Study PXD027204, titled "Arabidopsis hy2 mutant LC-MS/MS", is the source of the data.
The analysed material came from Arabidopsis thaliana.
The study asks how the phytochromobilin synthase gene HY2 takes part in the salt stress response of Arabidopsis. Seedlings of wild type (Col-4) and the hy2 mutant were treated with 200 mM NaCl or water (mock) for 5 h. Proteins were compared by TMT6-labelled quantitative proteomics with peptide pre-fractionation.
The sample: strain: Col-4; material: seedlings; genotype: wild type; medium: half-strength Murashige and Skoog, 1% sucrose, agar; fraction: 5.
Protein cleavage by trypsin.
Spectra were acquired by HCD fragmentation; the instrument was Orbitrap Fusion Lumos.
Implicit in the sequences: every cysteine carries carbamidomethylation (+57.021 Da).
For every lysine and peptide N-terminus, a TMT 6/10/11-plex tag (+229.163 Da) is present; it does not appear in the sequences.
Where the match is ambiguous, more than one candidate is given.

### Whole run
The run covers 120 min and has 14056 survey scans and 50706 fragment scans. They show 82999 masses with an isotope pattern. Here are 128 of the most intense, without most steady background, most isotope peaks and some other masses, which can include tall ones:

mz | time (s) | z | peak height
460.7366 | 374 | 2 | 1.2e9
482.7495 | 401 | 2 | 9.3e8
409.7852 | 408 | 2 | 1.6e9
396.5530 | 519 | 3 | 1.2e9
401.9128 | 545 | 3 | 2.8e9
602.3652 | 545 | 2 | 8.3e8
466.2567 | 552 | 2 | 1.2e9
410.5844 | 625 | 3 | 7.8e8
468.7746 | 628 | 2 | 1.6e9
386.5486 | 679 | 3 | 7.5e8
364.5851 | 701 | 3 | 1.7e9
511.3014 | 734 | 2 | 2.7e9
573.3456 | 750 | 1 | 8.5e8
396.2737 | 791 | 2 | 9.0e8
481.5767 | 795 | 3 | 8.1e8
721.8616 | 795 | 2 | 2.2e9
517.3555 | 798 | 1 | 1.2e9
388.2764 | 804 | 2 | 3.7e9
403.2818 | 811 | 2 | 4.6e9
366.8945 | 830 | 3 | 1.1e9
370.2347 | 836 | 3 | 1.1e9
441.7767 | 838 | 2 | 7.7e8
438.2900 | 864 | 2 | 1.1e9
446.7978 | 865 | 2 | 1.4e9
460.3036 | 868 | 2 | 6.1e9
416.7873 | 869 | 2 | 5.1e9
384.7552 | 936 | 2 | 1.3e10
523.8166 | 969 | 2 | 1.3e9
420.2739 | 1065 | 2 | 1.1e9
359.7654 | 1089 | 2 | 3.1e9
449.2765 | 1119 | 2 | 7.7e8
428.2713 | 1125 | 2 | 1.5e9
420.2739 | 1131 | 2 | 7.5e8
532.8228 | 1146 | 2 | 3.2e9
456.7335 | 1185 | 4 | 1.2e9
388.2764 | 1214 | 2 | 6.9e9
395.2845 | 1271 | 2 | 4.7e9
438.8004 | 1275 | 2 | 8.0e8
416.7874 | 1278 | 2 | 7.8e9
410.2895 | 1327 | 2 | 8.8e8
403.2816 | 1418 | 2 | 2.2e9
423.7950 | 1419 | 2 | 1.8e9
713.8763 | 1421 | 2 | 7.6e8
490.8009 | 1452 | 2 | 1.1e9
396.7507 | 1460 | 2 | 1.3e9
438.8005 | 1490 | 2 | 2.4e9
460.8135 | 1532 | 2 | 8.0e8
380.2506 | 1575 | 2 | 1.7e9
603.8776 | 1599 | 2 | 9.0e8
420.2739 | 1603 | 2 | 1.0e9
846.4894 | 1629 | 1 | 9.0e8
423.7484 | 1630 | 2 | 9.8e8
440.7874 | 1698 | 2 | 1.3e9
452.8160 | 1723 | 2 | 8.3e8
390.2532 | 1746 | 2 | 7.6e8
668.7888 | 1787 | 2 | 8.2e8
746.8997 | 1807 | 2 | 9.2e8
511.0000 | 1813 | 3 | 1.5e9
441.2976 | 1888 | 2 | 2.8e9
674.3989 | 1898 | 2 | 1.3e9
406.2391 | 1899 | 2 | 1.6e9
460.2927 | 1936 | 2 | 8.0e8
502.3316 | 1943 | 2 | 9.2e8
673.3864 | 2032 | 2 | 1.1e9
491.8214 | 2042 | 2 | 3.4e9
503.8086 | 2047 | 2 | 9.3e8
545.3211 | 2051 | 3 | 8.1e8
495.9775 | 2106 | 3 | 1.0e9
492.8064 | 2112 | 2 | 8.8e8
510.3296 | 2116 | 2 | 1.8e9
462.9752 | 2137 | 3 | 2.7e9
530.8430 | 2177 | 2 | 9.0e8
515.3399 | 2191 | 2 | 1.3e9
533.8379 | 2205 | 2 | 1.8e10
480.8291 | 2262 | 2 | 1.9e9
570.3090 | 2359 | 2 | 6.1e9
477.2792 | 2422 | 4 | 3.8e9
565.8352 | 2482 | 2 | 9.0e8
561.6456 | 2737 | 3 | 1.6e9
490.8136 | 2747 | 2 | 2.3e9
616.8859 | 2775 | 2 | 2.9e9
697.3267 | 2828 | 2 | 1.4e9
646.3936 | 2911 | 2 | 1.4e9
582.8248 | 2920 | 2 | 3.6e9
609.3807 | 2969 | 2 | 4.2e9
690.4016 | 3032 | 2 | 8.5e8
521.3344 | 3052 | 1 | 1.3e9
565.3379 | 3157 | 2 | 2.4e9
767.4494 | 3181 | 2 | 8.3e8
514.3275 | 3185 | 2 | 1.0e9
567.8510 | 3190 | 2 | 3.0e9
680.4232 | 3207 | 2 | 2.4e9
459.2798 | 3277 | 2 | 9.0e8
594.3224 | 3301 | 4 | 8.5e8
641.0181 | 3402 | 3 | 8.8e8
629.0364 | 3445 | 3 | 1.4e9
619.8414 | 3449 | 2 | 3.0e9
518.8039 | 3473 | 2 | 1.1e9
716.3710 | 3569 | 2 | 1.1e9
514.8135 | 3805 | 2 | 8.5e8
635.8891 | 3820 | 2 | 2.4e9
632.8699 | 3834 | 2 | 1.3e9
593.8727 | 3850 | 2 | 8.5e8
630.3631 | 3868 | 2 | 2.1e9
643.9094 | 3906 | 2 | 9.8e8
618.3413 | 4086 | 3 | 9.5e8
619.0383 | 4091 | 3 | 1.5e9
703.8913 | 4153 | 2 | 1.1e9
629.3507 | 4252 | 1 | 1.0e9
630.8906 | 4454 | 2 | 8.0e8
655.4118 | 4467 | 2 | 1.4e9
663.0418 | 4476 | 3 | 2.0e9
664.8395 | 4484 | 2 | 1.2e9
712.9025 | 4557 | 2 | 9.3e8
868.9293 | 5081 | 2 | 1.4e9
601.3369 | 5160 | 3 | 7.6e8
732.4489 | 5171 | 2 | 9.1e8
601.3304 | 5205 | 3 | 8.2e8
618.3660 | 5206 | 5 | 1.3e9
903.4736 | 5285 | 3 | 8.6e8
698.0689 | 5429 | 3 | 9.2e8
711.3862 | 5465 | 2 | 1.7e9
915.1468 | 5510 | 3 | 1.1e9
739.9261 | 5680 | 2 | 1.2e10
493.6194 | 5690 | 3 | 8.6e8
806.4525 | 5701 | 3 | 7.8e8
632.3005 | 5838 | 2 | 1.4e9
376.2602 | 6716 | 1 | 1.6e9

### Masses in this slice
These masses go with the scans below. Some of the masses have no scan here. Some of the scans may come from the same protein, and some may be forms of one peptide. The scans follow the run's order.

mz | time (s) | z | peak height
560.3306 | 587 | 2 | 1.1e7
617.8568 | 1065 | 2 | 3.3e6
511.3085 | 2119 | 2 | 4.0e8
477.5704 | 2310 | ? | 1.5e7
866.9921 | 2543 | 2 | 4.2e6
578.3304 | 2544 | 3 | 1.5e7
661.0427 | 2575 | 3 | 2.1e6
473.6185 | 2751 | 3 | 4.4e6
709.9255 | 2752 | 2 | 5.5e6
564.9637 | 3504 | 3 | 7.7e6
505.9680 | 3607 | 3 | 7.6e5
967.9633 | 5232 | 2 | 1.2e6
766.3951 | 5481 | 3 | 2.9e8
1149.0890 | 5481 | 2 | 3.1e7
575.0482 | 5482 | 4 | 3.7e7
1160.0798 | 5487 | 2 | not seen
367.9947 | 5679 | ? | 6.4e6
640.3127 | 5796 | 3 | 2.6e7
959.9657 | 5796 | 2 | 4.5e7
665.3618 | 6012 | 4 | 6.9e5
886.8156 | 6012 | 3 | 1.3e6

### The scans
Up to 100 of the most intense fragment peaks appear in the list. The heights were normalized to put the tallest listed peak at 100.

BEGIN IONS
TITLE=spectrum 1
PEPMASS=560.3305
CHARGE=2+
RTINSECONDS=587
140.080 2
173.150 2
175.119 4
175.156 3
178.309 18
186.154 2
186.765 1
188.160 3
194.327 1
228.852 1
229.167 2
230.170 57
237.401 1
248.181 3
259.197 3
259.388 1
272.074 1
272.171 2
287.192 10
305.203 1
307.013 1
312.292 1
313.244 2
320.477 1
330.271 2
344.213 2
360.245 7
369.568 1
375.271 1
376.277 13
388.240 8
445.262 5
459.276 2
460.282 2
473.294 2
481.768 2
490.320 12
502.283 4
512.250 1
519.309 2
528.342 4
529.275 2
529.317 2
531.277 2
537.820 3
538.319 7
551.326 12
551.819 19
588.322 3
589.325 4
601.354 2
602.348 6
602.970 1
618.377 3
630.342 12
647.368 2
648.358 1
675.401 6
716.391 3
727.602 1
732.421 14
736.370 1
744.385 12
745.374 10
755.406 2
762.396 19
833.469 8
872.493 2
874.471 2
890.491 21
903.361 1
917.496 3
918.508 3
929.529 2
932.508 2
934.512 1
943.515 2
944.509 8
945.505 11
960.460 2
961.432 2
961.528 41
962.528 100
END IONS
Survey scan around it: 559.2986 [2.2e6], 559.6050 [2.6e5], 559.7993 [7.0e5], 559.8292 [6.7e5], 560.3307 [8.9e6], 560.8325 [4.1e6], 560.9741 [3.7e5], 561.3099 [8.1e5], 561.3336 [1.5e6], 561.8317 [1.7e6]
Peptide call: GTGGQNK (99%)
Protein: DUF21 domain-containing protein At4g14240 (CBSDUF1, Q67XQ0)
Marked peaks: tag ion = 230.170; a1 = 259.197; b1 = 287.192; a2 = 360.245; y1 = 376.277; b2 = 388.240; b3 = 445.262; y2-NH3 = 473.294; y2 = 490.320; b4 = 502.283; prec-H2O^2 = 551.326; prec-NH3^2 = 551.819; y3-NH3 = 601.354; a5 = 602.348; y3 = 618.377; b5 = 630.342; y4 = 675.401; a6 = 716.391; y5 = 732.421; b6 = 744.385; y6 = 833.469

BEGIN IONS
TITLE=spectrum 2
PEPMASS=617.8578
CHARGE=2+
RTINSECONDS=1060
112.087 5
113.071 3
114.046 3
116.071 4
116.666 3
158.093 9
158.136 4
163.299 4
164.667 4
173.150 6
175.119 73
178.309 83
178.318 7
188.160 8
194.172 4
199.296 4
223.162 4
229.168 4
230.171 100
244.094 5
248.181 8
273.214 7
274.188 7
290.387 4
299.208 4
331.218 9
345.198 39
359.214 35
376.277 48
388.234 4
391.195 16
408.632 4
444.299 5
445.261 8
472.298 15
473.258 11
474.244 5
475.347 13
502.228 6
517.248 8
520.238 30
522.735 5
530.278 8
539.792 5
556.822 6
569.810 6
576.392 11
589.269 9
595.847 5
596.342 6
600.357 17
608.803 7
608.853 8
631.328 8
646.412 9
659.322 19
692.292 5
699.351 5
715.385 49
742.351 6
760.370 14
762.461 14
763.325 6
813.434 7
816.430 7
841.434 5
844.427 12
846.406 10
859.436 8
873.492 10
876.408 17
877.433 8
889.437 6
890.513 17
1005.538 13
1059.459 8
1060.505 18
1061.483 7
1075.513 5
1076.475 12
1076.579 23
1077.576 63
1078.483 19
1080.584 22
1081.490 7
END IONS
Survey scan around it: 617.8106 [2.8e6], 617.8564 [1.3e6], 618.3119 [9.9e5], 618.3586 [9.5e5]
Peptide call: DQGETVK (99%)
Protein: Ferredoxin--NADP reductase, leaf isozyme 2, chloroplastic (LFNR2, Q8W493)
Marked peaks: tag ion = 230.171; b1 = 345.198; y1 = 376.277; a2 = 445.261; b2 = 473.258; y2 = 475.347; b3 = 530.278; y3 = 576.392; prec-H2O^2 = 608.853; a4 = 631.328; b4 = 659.322; b5-H2O = 742.351; b5 = 760.370; y5 = 762.461; b6-H2O = 841.434; b6 = 859.436; y6-NH3 = 873.492; y6 = 890.513

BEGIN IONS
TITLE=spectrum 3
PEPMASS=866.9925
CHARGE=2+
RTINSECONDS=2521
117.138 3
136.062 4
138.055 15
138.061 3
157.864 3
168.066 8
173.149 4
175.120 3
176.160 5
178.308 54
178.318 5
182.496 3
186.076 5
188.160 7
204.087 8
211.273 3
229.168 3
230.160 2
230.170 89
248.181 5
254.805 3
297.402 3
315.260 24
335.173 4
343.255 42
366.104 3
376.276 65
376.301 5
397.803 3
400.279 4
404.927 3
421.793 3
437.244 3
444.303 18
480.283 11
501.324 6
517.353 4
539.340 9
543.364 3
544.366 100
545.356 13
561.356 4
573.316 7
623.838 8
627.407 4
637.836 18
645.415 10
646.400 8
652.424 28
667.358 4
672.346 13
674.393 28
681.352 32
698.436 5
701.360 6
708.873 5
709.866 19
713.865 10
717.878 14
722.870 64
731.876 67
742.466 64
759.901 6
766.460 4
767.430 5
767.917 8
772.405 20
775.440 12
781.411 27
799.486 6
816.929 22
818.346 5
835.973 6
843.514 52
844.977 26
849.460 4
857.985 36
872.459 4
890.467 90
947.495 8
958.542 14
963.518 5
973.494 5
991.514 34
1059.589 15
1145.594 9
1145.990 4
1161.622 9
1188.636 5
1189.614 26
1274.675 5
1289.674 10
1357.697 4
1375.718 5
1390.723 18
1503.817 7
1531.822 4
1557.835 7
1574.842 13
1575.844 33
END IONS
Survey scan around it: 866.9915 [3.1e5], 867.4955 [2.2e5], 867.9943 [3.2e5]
Peptide call: ITTETDTPTPAK (99%)
Protein: Ferredoxin--NADP reductase, leaf isozyme 2, chloroplastic (LFNR2, Q8W493)
Marked peaks: tag ion = 230.170; a1 = 315.260; b1 = 343.255; y1 = 376.276; b2 = 444.303; a3 = 517.353; y3 = 544.366; y4-H2O = 627.407; y4 = 645.415; a4 = 646.400; b4 = 674.393; y5 = 742.466; b5 = 775.440; y6 = 843.514; prec-H2O^2 = 857.985; b6-H2O = 872.459; b6 = 890.467; y7 = 958.542; a7 = 963.518; b7 = 991.514; y8 = 1059.589; a9 = 1161.622; y9 = 1188.636; b9 = 1189.614; y10 = 1289.674; b11 = 1357.697; y11 = 1390.723

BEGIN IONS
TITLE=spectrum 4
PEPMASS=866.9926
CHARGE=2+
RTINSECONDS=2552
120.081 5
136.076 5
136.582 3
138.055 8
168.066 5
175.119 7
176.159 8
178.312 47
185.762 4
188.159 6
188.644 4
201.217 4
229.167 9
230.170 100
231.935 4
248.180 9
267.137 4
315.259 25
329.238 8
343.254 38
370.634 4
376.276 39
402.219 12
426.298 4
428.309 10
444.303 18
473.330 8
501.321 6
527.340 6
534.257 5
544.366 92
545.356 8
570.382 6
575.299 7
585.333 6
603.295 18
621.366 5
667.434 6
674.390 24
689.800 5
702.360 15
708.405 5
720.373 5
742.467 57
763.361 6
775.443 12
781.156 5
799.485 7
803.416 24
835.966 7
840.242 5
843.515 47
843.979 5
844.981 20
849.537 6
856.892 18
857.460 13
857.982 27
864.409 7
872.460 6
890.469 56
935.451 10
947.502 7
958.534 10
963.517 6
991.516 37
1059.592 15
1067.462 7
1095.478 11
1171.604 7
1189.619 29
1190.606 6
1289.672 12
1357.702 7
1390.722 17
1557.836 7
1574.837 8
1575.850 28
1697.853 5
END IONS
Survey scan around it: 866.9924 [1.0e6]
Same precursor as scan 3. The peaks in common include scan 3's y1, y3, y5, y6, y7, y8, y10 and y11.
Peptide call: ITTETDTPTPAK (99%)
Protein: Ferredoxin--NADP reductase, leaf isozyme 2, chloroplastic (LFNR2, Q8W493)
Marked peaks: tag ion = 230.170; a1 = 315.259; b1 = 343.254; y1 = 376.276; b2-H2O = 426.298; b2 = 444.303; b3-H2O = 527.340; y3 = 544.366; b3 = 545.356; b4 = 674.390; y5 = 742.467; b5 = 775.443; y6 = 843.515; prec-H2O^2 = 857.982; b6-H2O = 872.460; b6 = 890.469; y7 = 958.534; a7 = 963.517; b7 = 991.516; y8 = 1059.592; b9-H2O = 1171.604; b9 = 1189.619; y10 = 1289.672; b11 = 1357.702; y11 = 1390.722

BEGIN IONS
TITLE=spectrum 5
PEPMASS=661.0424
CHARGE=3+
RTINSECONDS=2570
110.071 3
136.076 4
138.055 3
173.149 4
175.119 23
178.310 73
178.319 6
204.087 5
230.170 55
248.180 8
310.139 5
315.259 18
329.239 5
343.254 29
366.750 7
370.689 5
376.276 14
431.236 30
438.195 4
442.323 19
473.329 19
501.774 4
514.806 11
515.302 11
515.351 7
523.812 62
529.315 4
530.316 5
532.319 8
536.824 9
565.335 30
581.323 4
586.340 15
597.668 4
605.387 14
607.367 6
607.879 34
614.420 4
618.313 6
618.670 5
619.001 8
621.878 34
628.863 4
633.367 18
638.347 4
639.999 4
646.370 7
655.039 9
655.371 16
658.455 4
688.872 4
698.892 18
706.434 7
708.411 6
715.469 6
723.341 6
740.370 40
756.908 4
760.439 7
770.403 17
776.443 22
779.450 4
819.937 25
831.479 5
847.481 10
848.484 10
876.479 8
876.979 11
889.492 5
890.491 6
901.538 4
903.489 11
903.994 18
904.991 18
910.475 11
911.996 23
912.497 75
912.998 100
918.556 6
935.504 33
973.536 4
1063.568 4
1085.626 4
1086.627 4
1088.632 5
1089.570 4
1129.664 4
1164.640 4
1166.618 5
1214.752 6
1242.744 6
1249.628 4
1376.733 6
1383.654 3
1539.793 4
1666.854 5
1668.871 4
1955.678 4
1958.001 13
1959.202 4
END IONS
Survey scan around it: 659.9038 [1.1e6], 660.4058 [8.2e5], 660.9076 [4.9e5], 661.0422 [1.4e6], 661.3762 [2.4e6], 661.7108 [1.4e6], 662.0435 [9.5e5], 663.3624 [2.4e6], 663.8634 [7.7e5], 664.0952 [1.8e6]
Peptide call: LVYTNDQGETVKGV (99%)
Protein: Ferredoxin--NADP reductase, leaf isozyme 2, chloroplastic (LFNR2, Q8W493)
Marked peaks: immonium Y = 136.076; tag ion = 230.170; a1 = 315.259; b1 = 343.254; y5^2 = 366.750; b2 = 442.323; y8-H2O^2 = 514.806; y8-NH3^2 = 515.302; y3-NH3 = 515.351; y8^2 = 523.812; y9^2 = 581.323; b3 = 605.387; y4-NH3 = 614.420; y10^2 = 638.347; prec-H2O^3 = 655.039; prec-NH3^3 = 655.371; y11^2 = 688.872; b4 = 706.434; y5-NH3 = 715.469; y12^2 = 770.403; y13^2 = 819.937; y7-NH3 = 901.538; b12^2 = 903.994; y7 = 918.556; b6 = 935.504; b7 = 1063.568; b9 = 1249.628; y11 = 1376.733; y12 = 1539.793

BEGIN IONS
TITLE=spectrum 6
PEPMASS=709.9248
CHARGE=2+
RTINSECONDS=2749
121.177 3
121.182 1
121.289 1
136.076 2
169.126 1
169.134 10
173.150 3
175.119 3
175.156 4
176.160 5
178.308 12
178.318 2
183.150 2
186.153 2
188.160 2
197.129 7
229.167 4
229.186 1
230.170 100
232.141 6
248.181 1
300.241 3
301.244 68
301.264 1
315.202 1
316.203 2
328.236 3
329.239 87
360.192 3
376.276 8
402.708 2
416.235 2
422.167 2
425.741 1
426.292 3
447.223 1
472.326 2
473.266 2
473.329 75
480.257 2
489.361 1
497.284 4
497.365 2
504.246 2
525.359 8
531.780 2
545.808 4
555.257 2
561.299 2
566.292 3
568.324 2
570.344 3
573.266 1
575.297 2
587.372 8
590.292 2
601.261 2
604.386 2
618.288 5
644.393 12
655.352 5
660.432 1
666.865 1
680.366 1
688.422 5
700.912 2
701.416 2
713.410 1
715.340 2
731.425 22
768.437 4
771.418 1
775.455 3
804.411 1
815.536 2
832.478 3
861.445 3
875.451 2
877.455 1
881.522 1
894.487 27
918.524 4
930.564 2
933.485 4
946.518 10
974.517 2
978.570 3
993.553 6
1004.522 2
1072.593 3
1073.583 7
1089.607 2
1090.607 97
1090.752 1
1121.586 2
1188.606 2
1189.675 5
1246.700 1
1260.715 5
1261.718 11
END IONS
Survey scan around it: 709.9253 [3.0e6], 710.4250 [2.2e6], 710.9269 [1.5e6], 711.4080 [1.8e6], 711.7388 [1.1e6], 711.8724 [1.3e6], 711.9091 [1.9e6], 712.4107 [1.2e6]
Peptide call: VPVYSGNPK (99%)
Protein: DUF21 domain-containing protein At4g14240 (CBSDUF1, Q67XQ0)
Marked peaks: immonium Y = 136.076; internal PV-CO = 169.134; internal PV = 197.129; tag ion = 230.170; a1 = 301.244; b1 = 329.239; internal PVY = 360.192; y1 = 376.276; internal YSGN = 422.167; b2 = 426.292; internal PVYS = 447.223; y2 = 473.329; y7^2 = 497.284; a3 = 497.365; internal PVYSG = 504.246; b3 = 525.359; y8^2 = 545.808; y3-NH3 = 570.344; y3 = 587.372; internal PVYSGN = 618.288; y4 = 644.393; a4 = 660.432; b4 = 688.422; prec-H2O^2 = 700.912; prec-NH3^2 = 701.416; y5-H2O = 713.410; y5 = 731.425; b5 = 775.455; b6 = 832.478; y6-NH3 = 877.455; y6 = 894.487; a7 = 918.524; b7 = 946.518; y7 = 993.553; y8-H2O = 1072.593; y8-NH3 = 1073.583; y8 = 1090.607
Probably mixed in: GEGPYAAVVDGR [z=2] - y1 = 175.119; y2 = 232.141; b2 = 416.235; b6 = 804.411; b7 = 875.451; b8 = 974.517; y10 = 1004.522; b10 = 1188.606

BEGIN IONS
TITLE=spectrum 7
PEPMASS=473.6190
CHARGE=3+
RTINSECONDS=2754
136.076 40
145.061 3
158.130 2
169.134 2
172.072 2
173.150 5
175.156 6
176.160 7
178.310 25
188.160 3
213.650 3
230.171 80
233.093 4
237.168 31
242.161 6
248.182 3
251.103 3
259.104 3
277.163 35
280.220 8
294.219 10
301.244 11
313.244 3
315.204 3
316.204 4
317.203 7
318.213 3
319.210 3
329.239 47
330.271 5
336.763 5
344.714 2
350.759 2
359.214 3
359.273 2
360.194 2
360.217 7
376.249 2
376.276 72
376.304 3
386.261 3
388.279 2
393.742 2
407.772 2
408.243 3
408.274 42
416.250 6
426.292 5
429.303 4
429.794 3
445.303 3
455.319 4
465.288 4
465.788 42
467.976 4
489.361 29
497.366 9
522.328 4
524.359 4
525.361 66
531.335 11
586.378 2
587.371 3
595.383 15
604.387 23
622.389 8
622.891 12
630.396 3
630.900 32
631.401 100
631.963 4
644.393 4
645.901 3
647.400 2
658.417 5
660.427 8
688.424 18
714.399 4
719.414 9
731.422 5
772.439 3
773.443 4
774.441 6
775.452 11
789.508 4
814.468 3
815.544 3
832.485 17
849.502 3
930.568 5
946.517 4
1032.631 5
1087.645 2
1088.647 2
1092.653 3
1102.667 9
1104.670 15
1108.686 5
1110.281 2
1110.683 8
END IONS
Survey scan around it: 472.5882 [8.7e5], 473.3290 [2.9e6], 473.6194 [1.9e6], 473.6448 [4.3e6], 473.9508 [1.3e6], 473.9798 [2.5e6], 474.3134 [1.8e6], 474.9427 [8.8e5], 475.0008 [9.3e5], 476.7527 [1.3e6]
The same neutral mass as scan 6, in a different charge state and at about the same time. Recurring here: scan 6's b4, b5, b6, b7, y1, y3, y4 and y5.
Peptide call: VPVYSGNPK (99%)
Protein: DUF21 domain-containing protein At4g14240 (CBSDUF1, Q67XQ0)
Marked peaks: immonium Y = 136.076; tag ion = 230.171; y2^2 = 237.168; internal SGN = 259.104; a1 = 301.244; b1 = 329.239; internal PVY = 360.194; y1 = 376.276; b2 = 426.292; y2-H2O = 455.319; a3 = 497.366; b3 = 525.361; y3 = 587.371; y4 = 644.393; a4 = 660.427; b4 = 688.424; y5-NH3 = 714.399; y5 = 731.422; b5 = 775.452; b6-H2O = 814.468; b6 = 832.485; b7 = 946.517

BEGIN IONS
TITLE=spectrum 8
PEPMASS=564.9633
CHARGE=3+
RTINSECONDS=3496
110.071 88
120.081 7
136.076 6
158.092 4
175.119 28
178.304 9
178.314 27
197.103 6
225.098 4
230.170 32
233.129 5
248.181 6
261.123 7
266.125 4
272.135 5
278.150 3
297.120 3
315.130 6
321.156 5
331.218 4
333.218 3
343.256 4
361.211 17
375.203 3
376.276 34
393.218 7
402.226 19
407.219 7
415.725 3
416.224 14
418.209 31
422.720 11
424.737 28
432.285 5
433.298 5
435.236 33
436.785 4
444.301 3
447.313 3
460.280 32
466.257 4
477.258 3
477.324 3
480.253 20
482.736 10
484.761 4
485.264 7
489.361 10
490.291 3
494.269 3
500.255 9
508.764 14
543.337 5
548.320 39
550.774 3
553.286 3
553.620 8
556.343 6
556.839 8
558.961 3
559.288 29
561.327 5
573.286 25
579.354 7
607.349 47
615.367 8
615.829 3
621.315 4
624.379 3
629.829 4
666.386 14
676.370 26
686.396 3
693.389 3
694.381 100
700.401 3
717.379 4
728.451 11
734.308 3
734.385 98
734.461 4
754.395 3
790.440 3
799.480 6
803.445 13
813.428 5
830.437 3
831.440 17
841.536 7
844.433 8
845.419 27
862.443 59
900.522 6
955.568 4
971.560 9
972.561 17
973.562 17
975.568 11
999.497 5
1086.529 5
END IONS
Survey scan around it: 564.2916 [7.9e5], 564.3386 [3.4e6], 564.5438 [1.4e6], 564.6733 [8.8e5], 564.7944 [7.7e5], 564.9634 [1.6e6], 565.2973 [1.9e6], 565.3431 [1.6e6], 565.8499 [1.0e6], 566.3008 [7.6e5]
Peptide call: MVFSHQGEIPYR (99%)
Protein: Ferredoxin--NADP reductase, leaf isozyme 2, chloroplastic (LFNR2, Q8W493)
Marked peaks: immonium H = 110.071; immonium F = 120.081; immonium Y = 136.076; y1-NH3 = 158.092; y1 = 175.119; internal SH-CO = 197.103; internal SH = 225.098; tag ion = 230.170; internal PY-CO = 233.129; internal PY = 261.123; internal HQ = 266.125; internal QGE-H2O = 297.120; internal QGE = 315.130; y2-NH3 = 321.156; a1 = 333.218; b1 = 361.211; b5-H2O^2 = 407.219; b5^2 = 416.224; y3-NH3 = 418.209; y7-H2O^2 = 422.720; a2 = 432.285; y3 = 435.236; b2 = 460.280; b6^2 = 480.253; y8^2 = 500.255; b7^2 = 508.764; y4 = 548.320; prec-H2O^3 = 558.961; prec-NH3^3 = 559.288; b8^2 = 573.286; a3 = 579.354; b3 = 607.349; b9-NH3^2 = 621.315; b9^2 = 629.829; a4 = 666.386; b4-H2O = 676.370; b4 = 694.381; y6 = 734.385; a5 = 803.445; b5-H2O = 813.428; b5 = 831.440; y7-H2O = 844.433; y7-NH3 = 845.419; y7 = 862.443; y8 = 999.497; y9 = 1086.529

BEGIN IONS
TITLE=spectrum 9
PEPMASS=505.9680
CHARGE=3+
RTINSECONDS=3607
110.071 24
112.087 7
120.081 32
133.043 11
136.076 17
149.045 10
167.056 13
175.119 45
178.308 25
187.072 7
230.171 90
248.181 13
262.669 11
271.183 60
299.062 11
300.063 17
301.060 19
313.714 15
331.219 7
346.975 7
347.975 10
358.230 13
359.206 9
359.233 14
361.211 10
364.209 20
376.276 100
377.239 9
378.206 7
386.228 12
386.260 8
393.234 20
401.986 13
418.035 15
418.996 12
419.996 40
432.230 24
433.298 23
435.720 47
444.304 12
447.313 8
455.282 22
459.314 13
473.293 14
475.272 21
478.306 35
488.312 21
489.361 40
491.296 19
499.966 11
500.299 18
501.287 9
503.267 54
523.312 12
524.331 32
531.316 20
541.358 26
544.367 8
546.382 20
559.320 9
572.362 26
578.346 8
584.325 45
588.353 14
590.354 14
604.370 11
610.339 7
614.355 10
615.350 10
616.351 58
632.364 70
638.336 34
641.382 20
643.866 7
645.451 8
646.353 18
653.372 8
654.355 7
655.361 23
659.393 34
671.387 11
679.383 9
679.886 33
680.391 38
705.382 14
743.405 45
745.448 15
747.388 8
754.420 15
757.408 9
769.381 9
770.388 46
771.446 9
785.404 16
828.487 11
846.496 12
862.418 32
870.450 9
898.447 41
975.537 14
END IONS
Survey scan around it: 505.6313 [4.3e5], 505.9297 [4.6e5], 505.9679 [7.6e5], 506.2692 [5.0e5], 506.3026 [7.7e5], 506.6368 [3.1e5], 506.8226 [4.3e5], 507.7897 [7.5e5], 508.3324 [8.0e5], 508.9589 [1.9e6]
Peptide call: MLGTITEPIRR (99%)
Protein: DUF21 domain-containing protein At4g14240 (CBSDUF1, Q67XQ0)
Marked peaks: immonium R-NH3 = 112.087; y1 = 175.119; tag ion = 230.171; y4-NH3^2 = 262.669; y4^2 = 271.183; y2 = 331.219; b1 = 361.211; y6^2 = 386.228; y3 = 444.304; prec-H2O^3 = 499.966; prec-H2O^3 M+1 = 500.299; y4-NH3 = 524.331; b3 = 531.316; y4 = 541.358; y10^2 = 578.346; a4 = 604.370; b4-H2O = 614.355; b4 = 632.364; y5-NH3 = 653.372; b10^2 = 671.387; b5 = 745.448; y6-NH3 = 754.420; y6 = 771.446; b6-H2O = 828.487; b6 = 846.496; b7 = 975.537

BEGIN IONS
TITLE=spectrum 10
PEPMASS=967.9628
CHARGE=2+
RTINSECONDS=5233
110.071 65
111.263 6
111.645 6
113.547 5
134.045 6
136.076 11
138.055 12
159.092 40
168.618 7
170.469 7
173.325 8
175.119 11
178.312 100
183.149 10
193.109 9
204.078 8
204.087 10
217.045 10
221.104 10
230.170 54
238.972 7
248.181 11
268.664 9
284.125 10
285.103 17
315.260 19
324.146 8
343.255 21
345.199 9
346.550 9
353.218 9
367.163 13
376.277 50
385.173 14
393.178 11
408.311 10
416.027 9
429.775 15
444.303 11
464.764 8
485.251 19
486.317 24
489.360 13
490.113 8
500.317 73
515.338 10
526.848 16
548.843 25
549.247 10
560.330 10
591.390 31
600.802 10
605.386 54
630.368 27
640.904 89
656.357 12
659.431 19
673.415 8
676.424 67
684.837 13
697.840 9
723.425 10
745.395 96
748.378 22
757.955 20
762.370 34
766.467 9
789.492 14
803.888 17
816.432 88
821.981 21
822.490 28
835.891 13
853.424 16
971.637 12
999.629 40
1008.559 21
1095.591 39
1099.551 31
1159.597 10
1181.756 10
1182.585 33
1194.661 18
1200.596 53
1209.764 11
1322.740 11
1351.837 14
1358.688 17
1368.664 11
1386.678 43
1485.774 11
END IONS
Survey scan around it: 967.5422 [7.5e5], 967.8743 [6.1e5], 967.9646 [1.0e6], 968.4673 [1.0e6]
Peptide call: ITADDAPGETWHM[Oxidation]VF (98%)
Protein: Ferredoxin--NADP reductase, leaf isozyme 2, chloroplastic (LFNR2, Q8W493)
Marked peaks: immonium H = 110.071; immonium W = 159.092; tag ion = 230.170; internal DAP = 284.125; a1 = 315.260; b1 = 343.255; internal PGET = 385.173; b2 = 444.303; y4-CH4SO = 485.251; b3 = 515.338; y4 = 549.247; b4 = 630.368; b5 = 745.395; b12^2 = 762.370; b6 = 816.432; b13^2 = 835.891; b9 = 1099.551; b10-H2O = 1182.585; b10 = 1200.596; a11 = 1358.688; b11-H2O = 1368.664; b11 = 1386.678

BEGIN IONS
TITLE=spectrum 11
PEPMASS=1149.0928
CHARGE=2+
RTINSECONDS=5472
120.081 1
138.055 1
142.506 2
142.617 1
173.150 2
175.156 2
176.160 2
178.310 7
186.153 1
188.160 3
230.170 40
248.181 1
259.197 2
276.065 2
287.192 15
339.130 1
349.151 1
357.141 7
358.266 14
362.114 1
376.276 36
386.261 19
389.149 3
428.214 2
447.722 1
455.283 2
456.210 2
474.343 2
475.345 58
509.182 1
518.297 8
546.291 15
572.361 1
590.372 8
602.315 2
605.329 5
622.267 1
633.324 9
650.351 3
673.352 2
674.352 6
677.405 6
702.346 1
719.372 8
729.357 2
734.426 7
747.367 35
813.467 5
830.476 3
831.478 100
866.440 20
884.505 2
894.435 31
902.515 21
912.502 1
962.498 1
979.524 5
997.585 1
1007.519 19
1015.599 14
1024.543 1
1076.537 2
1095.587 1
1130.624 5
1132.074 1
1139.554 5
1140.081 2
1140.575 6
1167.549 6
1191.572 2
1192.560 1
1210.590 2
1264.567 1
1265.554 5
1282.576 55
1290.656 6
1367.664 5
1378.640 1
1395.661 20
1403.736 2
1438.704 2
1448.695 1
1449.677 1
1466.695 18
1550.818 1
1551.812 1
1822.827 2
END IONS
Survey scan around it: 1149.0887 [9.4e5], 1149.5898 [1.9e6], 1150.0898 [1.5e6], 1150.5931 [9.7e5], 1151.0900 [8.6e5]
Peptide call: GVCSNFLCDLAPGSDVK (99%)
Protein: Ferredoxin--NADP reductase, leaf isozyme 2, chloroplastic (LFNR2, Q8W493)
Marked peaks: immonium F = 120.081; tag ion = 230.170; a1 = 259.197; internal CD = 276.065; b1 = 287.192; internal SNF = 349.151; internal PGSD = 357.141; a2 = 358.266; internal CSN = 362.114; y1 = 376.276; b2 = 386.261; internal LCD = 389.149; internal PGSDV = 456.210; y2 = 475.345; internal CSNF = 509.182; a3 = 518.297; b3 = 546.291; y3-H2O = 572.361; y3 = 590.372; a4 = 605.329; b4 = 633.324; y4 = 677.405; a5 = 719.372; b5-H2O = 729.357; y5 = 734.426; b5 = 747.367; y6-H2O = 813.467; y6 = 831.478; a6 = 866.440; y7-H2O = 884.505; b6 = 894.435; y7 = 902.515; a7 = 979.524; y8-H2O = 997.585; b7 = 1007.519; y8 = 1015.599; y9 = 1130.624; a8 = 1139.554; prec-H2O^2 = 1140.081; prec-NH3^2 = 1140.575; b8 = 1167.549; b9-H2O = 1264.567; b9-NH3 = 1265.554; b9 = 1282.576; y10 = 1290.656; a10 = 1367.664; b10-NH3 = 1378.640; b10 = 1395.661; y11 = 1403.736; a11 = 1438.704; b11-H2O = 1448.695; b11-NH3 = 1449.677; b11 = 1466.695; y12 = 1550.818; y12 M+1 = 1551.812; b15 = 1822.827

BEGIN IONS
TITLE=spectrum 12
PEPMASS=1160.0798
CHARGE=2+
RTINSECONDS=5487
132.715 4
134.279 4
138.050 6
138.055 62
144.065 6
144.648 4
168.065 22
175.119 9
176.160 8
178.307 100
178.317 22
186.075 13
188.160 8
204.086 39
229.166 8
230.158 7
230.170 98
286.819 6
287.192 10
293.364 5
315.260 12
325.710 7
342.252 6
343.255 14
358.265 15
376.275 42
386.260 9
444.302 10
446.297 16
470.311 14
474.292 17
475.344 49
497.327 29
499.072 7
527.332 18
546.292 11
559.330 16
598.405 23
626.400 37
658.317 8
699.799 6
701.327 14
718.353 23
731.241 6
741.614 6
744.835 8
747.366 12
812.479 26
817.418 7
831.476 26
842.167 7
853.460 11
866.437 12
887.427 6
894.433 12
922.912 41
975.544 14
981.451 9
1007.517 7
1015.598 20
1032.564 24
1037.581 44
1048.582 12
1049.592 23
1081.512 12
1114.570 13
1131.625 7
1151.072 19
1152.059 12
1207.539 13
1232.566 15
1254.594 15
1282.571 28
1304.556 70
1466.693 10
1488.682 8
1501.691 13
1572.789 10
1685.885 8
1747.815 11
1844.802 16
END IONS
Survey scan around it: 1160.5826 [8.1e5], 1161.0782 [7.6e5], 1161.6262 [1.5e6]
Relative to scan 11, this peptide measures about 21.97 Da heavier. The peaks in common include that scan's b3, b5, b6, b7, y1, y2, y6 and y8. Shifted by that mass: scan 11's b9 to 1304.556, b11 to 1488.682, b15 to 1844.802, y12 to 1572.789.
Peptide call: GVCSNFLCDLAPGSDVK with a sodium ion in place of a proton (+21.982 Da); the site is not settled (90%)
Protein: Ferredoxin--NADP reductase, leaf isozyme 2, chloroplastic (LFNR2, Q8W493)
Marked peaks: tag ion = 230.170; b1 = 287.192; a2 = 358.265; y1 = 376.275; b2 = 386.260; y2 = 475.344; b3 = 546.292; b5 = 747.366; y6 = 831.476; a6 = 866.437; b6 = 894.433; b7 = 1007.517; y8 = 1015.598; prec-H2O^2 = 1151.072; b9 = 1304.556; b11 = 1488.682; y12 = 1572.789; b15 = 1844.802

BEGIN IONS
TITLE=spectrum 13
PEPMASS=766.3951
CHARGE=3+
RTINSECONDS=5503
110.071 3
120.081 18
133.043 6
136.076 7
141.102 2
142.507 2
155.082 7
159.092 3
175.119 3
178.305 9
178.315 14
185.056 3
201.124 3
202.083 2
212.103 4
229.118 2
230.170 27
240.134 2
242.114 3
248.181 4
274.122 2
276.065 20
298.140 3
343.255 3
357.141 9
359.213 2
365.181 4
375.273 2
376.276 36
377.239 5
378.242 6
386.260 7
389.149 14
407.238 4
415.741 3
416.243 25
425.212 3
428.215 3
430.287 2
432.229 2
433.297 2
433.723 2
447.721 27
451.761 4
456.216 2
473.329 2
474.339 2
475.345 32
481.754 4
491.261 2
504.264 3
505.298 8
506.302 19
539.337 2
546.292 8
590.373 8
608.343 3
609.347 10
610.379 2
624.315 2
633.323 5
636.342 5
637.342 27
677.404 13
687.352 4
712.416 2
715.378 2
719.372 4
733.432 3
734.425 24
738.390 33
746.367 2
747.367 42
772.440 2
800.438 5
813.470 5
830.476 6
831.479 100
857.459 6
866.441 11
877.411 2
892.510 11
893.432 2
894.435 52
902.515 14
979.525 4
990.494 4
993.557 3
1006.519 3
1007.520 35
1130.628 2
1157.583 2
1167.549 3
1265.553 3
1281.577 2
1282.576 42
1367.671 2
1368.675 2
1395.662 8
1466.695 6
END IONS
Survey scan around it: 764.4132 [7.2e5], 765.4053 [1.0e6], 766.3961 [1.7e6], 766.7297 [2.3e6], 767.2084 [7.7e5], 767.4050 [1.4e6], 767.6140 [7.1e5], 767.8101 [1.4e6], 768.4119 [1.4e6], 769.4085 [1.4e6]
Same neutral mass as scan 11, at another charge. The peaks in common include scan 11's y1, y2, y3, y4, y5, y6, y7 and y9.
Peptide call: GVCSNFLCDLAPGSDVK (99%)
Protein: Ferredoxin--NADP reductase, leaf isozyme 2, chloroplastic (LFNR2, Q8W493)
Marked peaks: immonium F = 120.081; immonium C(cam) = 133.043; internal PG = 155.082; internal DL-CO = 201.124; internal SN = 202.083; internal DL = 229.118; tag ion = 230.170; internal PGS = 242.114; internal LC = 274.122; internal CD = 276.065; internal PGSD = 357.141; y1 = 376.276; b2 = 386.260; internal LCD = 389.149; y6-H2O^2 = 407.238; y6^2 = 416.243; y7^2 = 451.761; y2 = 475.345; b3 = 546.292; y3 = 590.373; b4 = 633.323; y4 = 677.404; a5 = 719.372; y5 = 734.425; b5 = 747.367; y6-H2O = 813.470; y6 = 831.479; a6 = 866.441; b6-NH3 = 877.411; b6 = 894.435; y7 = 902.515; a7 = 979.525; b7-NH3 = 990.494; b7 = 1007.520; y9 = 1130.628; b8 = 1167.549; b9-NH3 = 1265.553; b9 = 1282.576; a10 = 1367.671; a10 M+1 = 1368.675; b10 = 1395.662; b11 = 1466.695

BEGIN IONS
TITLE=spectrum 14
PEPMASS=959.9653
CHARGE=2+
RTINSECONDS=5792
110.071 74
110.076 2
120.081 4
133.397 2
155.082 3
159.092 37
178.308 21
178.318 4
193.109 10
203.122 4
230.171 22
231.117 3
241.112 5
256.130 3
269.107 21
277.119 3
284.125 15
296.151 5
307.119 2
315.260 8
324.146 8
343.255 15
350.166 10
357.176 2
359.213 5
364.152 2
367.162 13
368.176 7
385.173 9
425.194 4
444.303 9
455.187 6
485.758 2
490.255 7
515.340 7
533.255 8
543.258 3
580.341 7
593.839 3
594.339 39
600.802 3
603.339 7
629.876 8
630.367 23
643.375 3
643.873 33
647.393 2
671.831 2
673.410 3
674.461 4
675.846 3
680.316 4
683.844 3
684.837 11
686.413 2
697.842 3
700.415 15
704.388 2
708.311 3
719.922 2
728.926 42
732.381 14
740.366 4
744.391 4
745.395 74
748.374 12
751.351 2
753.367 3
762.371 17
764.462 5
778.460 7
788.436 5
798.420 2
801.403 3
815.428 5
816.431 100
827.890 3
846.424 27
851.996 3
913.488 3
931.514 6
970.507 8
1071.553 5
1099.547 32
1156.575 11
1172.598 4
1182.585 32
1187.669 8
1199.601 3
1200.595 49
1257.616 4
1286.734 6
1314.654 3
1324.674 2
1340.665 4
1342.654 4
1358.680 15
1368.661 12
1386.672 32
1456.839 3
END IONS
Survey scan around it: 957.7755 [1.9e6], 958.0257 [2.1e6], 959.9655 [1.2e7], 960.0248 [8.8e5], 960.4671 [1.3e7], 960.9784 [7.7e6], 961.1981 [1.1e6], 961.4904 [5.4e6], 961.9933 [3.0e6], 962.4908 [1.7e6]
Against scan 10, the neutral mass is about 16.00 Da lighter. Recurring here: scan 10's b3, b4, b5, b6, b9, b10, b11 and b12^2. Moved by the same mass, divided by the ion's charge: scan 10's b13^2 to 827.890, y4 to 533.255.
Peptide call: ITADDAPGETWHMVF (99%)
Protein: Ferredoxin--NADP reductase, leaf isozyme 2, chloroplastic (LFNR2, Q8W493)
Marked peaks: immonium H = 110.071; immonium F = 120.081; internal PG = 155.082; immonium W = 159.092; internal MV-CO = 203.122; tag ion = 230.171; internal MV = 231.117; internal HM-CO = 241.112; internal HM = 269.107; internal DAP = 284.125; internal WH-CO = 296.151; a1 = 315.260; internal WH = 324.146; b1 = 343.255; internal HMV = 368.176; internal PGET = 385.173; internal TWH = 425.194; b2 = 444.303; internal WHM = 455.187; b3 = 515.340; y4 = 533.255; b4 = 630.367; internal PGETWH = 708.311; b5 = 745.395; b12-H2O^2 = 753.367; b12^2 = 762.371; a6 = 788.436; b6-H2O = 798.420; b6 = 816.431; b13^2 = 827.890; b7 = 913.488; b8 = 970.507; a9 = 1071.553; b9 = 1099.547; a10 = 1172.598; b10-H2O = 1182.585; b10 = 1200.595; a11 = 1358.680; b11-H2O = 1368.661; b11 = 1386.672

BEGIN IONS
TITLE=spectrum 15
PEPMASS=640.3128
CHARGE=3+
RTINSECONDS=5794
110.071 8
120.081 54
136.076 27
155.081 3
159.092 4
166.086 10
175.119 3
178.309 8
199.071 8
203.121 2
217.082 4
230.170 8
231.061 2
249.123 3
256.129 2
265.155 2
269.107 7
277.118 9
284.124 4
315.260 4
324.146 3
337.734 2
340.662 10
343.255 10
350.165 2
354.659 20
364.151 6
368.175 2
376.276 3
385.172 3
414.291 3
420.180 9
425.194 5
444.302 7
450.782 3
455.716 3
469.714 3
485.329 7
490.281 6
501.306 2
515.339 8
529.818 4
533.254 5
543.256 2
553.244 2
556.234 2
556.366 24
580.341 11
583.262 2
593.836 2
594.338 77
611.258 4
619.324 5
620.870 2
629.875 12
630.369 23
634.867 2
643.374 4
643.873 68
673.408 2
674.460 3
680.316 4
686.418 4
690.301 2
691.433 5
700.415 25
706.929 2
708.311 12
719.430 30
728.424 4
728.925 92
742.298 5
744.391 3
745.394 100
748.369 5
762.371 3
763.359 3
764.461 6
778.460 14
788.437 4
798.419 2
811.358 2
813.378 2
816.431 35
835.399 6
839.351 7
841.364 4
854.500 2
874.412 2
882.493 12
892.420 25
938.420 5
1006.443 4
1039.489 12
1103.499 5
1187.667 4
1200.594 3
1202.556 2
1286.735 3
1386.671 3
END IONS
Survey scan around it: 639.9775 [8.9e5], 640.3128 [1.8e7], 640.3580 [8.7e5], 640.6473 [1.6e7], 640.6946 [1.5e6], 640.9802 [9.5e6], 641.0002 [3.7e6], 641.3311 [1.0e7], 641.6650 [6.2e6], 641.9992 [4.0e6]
Same neutral mass as scan 14, in a different charge state and at about the same time. The peaks in common include that scan's b3, b4, b5, b6, b10, b11, b12^2 and y4.
Peptide call: ITADDAPGETWHMVF (99%)
Protein: Ferredoxin--NADP reductase, leaf isozyme 2, chloroplastic (LFNR2, Q8W493)
Marked peaks: immonium H = 110.071; immonium F = 120.081; immonium W = 159.092; y1 = 166.086; tag ion = 230.170; y2 = 265.155; internal DAP = 284.124; a1 = 315.260; b1 = 343.255; internal HMV = 368.175; internal PGET = 385.172; internal TWH = 425.194; b2 = 444.302; b3 = 515.339; y4 = 533.254; internal TWHM = 556.234; b4 = 630.369; internal PGETWH = 708.311; b5 = 745.394; b12^2 = 762.371; a6 = 788.437; b6-H2O = 798.419; b6 = 816.431; y8 = 1006.443; y9 = 1103.499; b10 = 1200.594; b11 = 1386.671

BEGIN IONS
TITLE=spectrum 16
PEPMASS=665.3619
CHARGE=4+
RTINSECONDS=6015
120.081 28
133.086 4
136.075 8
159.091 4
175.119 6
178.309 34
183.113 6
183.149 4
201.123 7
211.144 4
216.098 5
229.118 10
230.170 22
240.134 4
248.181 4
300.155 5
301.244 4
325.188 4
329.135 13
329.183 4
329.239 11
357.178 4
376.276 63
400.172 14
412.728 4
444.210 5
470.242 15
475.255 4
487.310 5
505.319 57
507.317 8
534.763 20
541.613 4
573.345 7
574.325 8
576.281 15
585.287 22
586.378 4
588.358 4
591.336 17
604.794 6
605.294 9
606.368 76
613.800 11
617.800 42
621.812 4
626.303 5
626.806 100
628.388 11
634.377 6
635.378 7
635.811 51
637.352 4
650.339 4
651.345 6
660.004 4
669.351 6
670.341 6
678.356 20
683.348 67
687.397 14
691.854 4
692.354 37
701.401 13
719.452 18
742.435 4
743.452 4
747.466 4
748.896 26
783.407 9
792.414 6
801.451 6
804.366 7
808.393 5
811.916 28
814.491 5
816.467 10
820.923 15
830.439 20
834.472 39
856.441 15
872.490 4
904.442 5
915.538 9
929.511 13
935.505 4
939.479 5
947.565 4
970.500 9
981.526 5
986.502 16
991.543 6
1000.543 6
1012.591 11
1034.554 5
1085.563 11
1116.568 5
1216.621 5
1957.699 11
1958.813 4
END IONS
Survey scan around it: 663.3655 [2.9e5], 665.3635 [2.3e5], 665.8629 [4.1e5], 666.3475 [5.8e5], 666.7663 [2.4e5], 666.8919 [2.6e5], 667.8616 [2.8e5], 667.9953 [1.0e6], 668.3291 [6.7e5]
Peptide call: GGELTHDETTIISGALDLTEK (99%)
Protein: DUF21 domain-containing protein At4g14240 (CBSDUF1, Q67XQ0) (or a close relative)
Marked peaks: internal IS-H2O = 183.113; internal IS = 201.123; internal SGA = 216.098; internal LD = 229.118; tag ion = 230.170; internal GEL = 300.155; internal ISGA = 329.183; internal GALD = 357.178; y1 = 376.276; b6^2 = 412.728; b7^2 = 470.242; y2-H2O = 487.310; y2 = 505.319; b8^2 = 534.763; b9-H2O^2 = 576.281; b9^2 = 585.287; y3-H2O = 588.358; y3 = 606.368; b10-H2O^2 = 626.806; b10^2 = 635.811; b11-H2O^2 = 683.348; b11^2 = 692.354; y4 = 719.452; b12^2 = 748.896; b13-H2O^2 = 783.407; b13^2 = 792.414; b14-H2O^2 = 811.916; y5-H2O = 816.467; b14^2 = 820.923; y5 = 834.472; b15^2 = 856.441; b7 = 939.479; y6 = 947.565; b17^2 = 970.500

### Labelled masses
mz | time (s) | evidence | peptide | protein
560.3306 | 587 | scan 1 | GTGGQNK | CBSDUF1
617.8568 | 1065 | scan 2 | DQGETVK | LFNR2
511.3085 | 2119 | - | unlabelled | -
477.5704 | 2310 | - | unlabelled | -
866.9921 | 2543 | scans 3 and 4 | ITTETDTPTPAK | LFNR2
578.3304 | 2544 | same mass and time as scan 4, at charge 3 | ITTETDTPTPAK | LFNR2
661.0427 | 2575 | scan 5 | LVYTNDQGETVKGV | LFNR2
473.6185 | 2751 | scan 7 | VPVYSGNPK | CBSDUF1
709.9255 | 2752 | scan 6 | VPVYSGNPK | CBSDUF1
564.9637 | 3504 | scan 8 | MVFSHQGEIPYR | LFNR2
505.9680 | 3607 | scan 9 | MLGTITEPIRR | CBSDUF1
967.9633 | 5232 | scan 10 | ITADDAPGETWHM[Oxidation]VF | LFNR2
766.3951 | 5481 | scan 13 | GVCSNFLCDLAPGSDVK | LFNR2
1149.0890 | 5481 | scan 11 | GVCSNFLCDLAPGSDVK | LFNR2
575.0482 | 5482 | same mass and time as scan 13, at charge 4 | GVCSNFLCDLAPGSDVK | LFNR2
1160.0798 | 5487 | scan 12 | GVCSNFLCDLAPGSDVK with a sodium ion in place of a proton (+21.982 Da); the site is not settled | LFNR2
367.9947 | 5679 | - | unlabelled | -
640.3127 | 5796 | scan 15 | ITADDAPGETWHMVF | LFNR2
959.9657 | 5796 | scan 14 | ITADDAPGETWHMVF | LFNR2
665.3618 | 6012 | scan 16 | GGELTHDETTIISGALDLTEK | CBSDUF1 (or a close relative)
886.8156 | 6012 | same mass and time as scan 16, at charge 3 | GGELTHDETTIISGALDLTEK | CBSDUF1 (or a close relative)

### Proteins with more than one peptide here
- Scans 1, 6, 7, 9 and 16: 4 peptides of DUF21 domain-containing protein At4g14240 (CBSDUF1, Q67XQ0). These scans cover residues 206-226, 263-271, 461-467 and 482-492 of its 494 residues. 1 of the peptides could also come from a close relative.
- Scans 2, 3, 4, 5, 8, 10, 11, 12, 13, 14 and 15: 6 peptides of Ferredoxin--NADP reductase, leaf isozyme 2, chloroplastic (LFNR2, Q8W493). These scans cover residues 58-69, 103-126 and 173-201 of its 369 residues.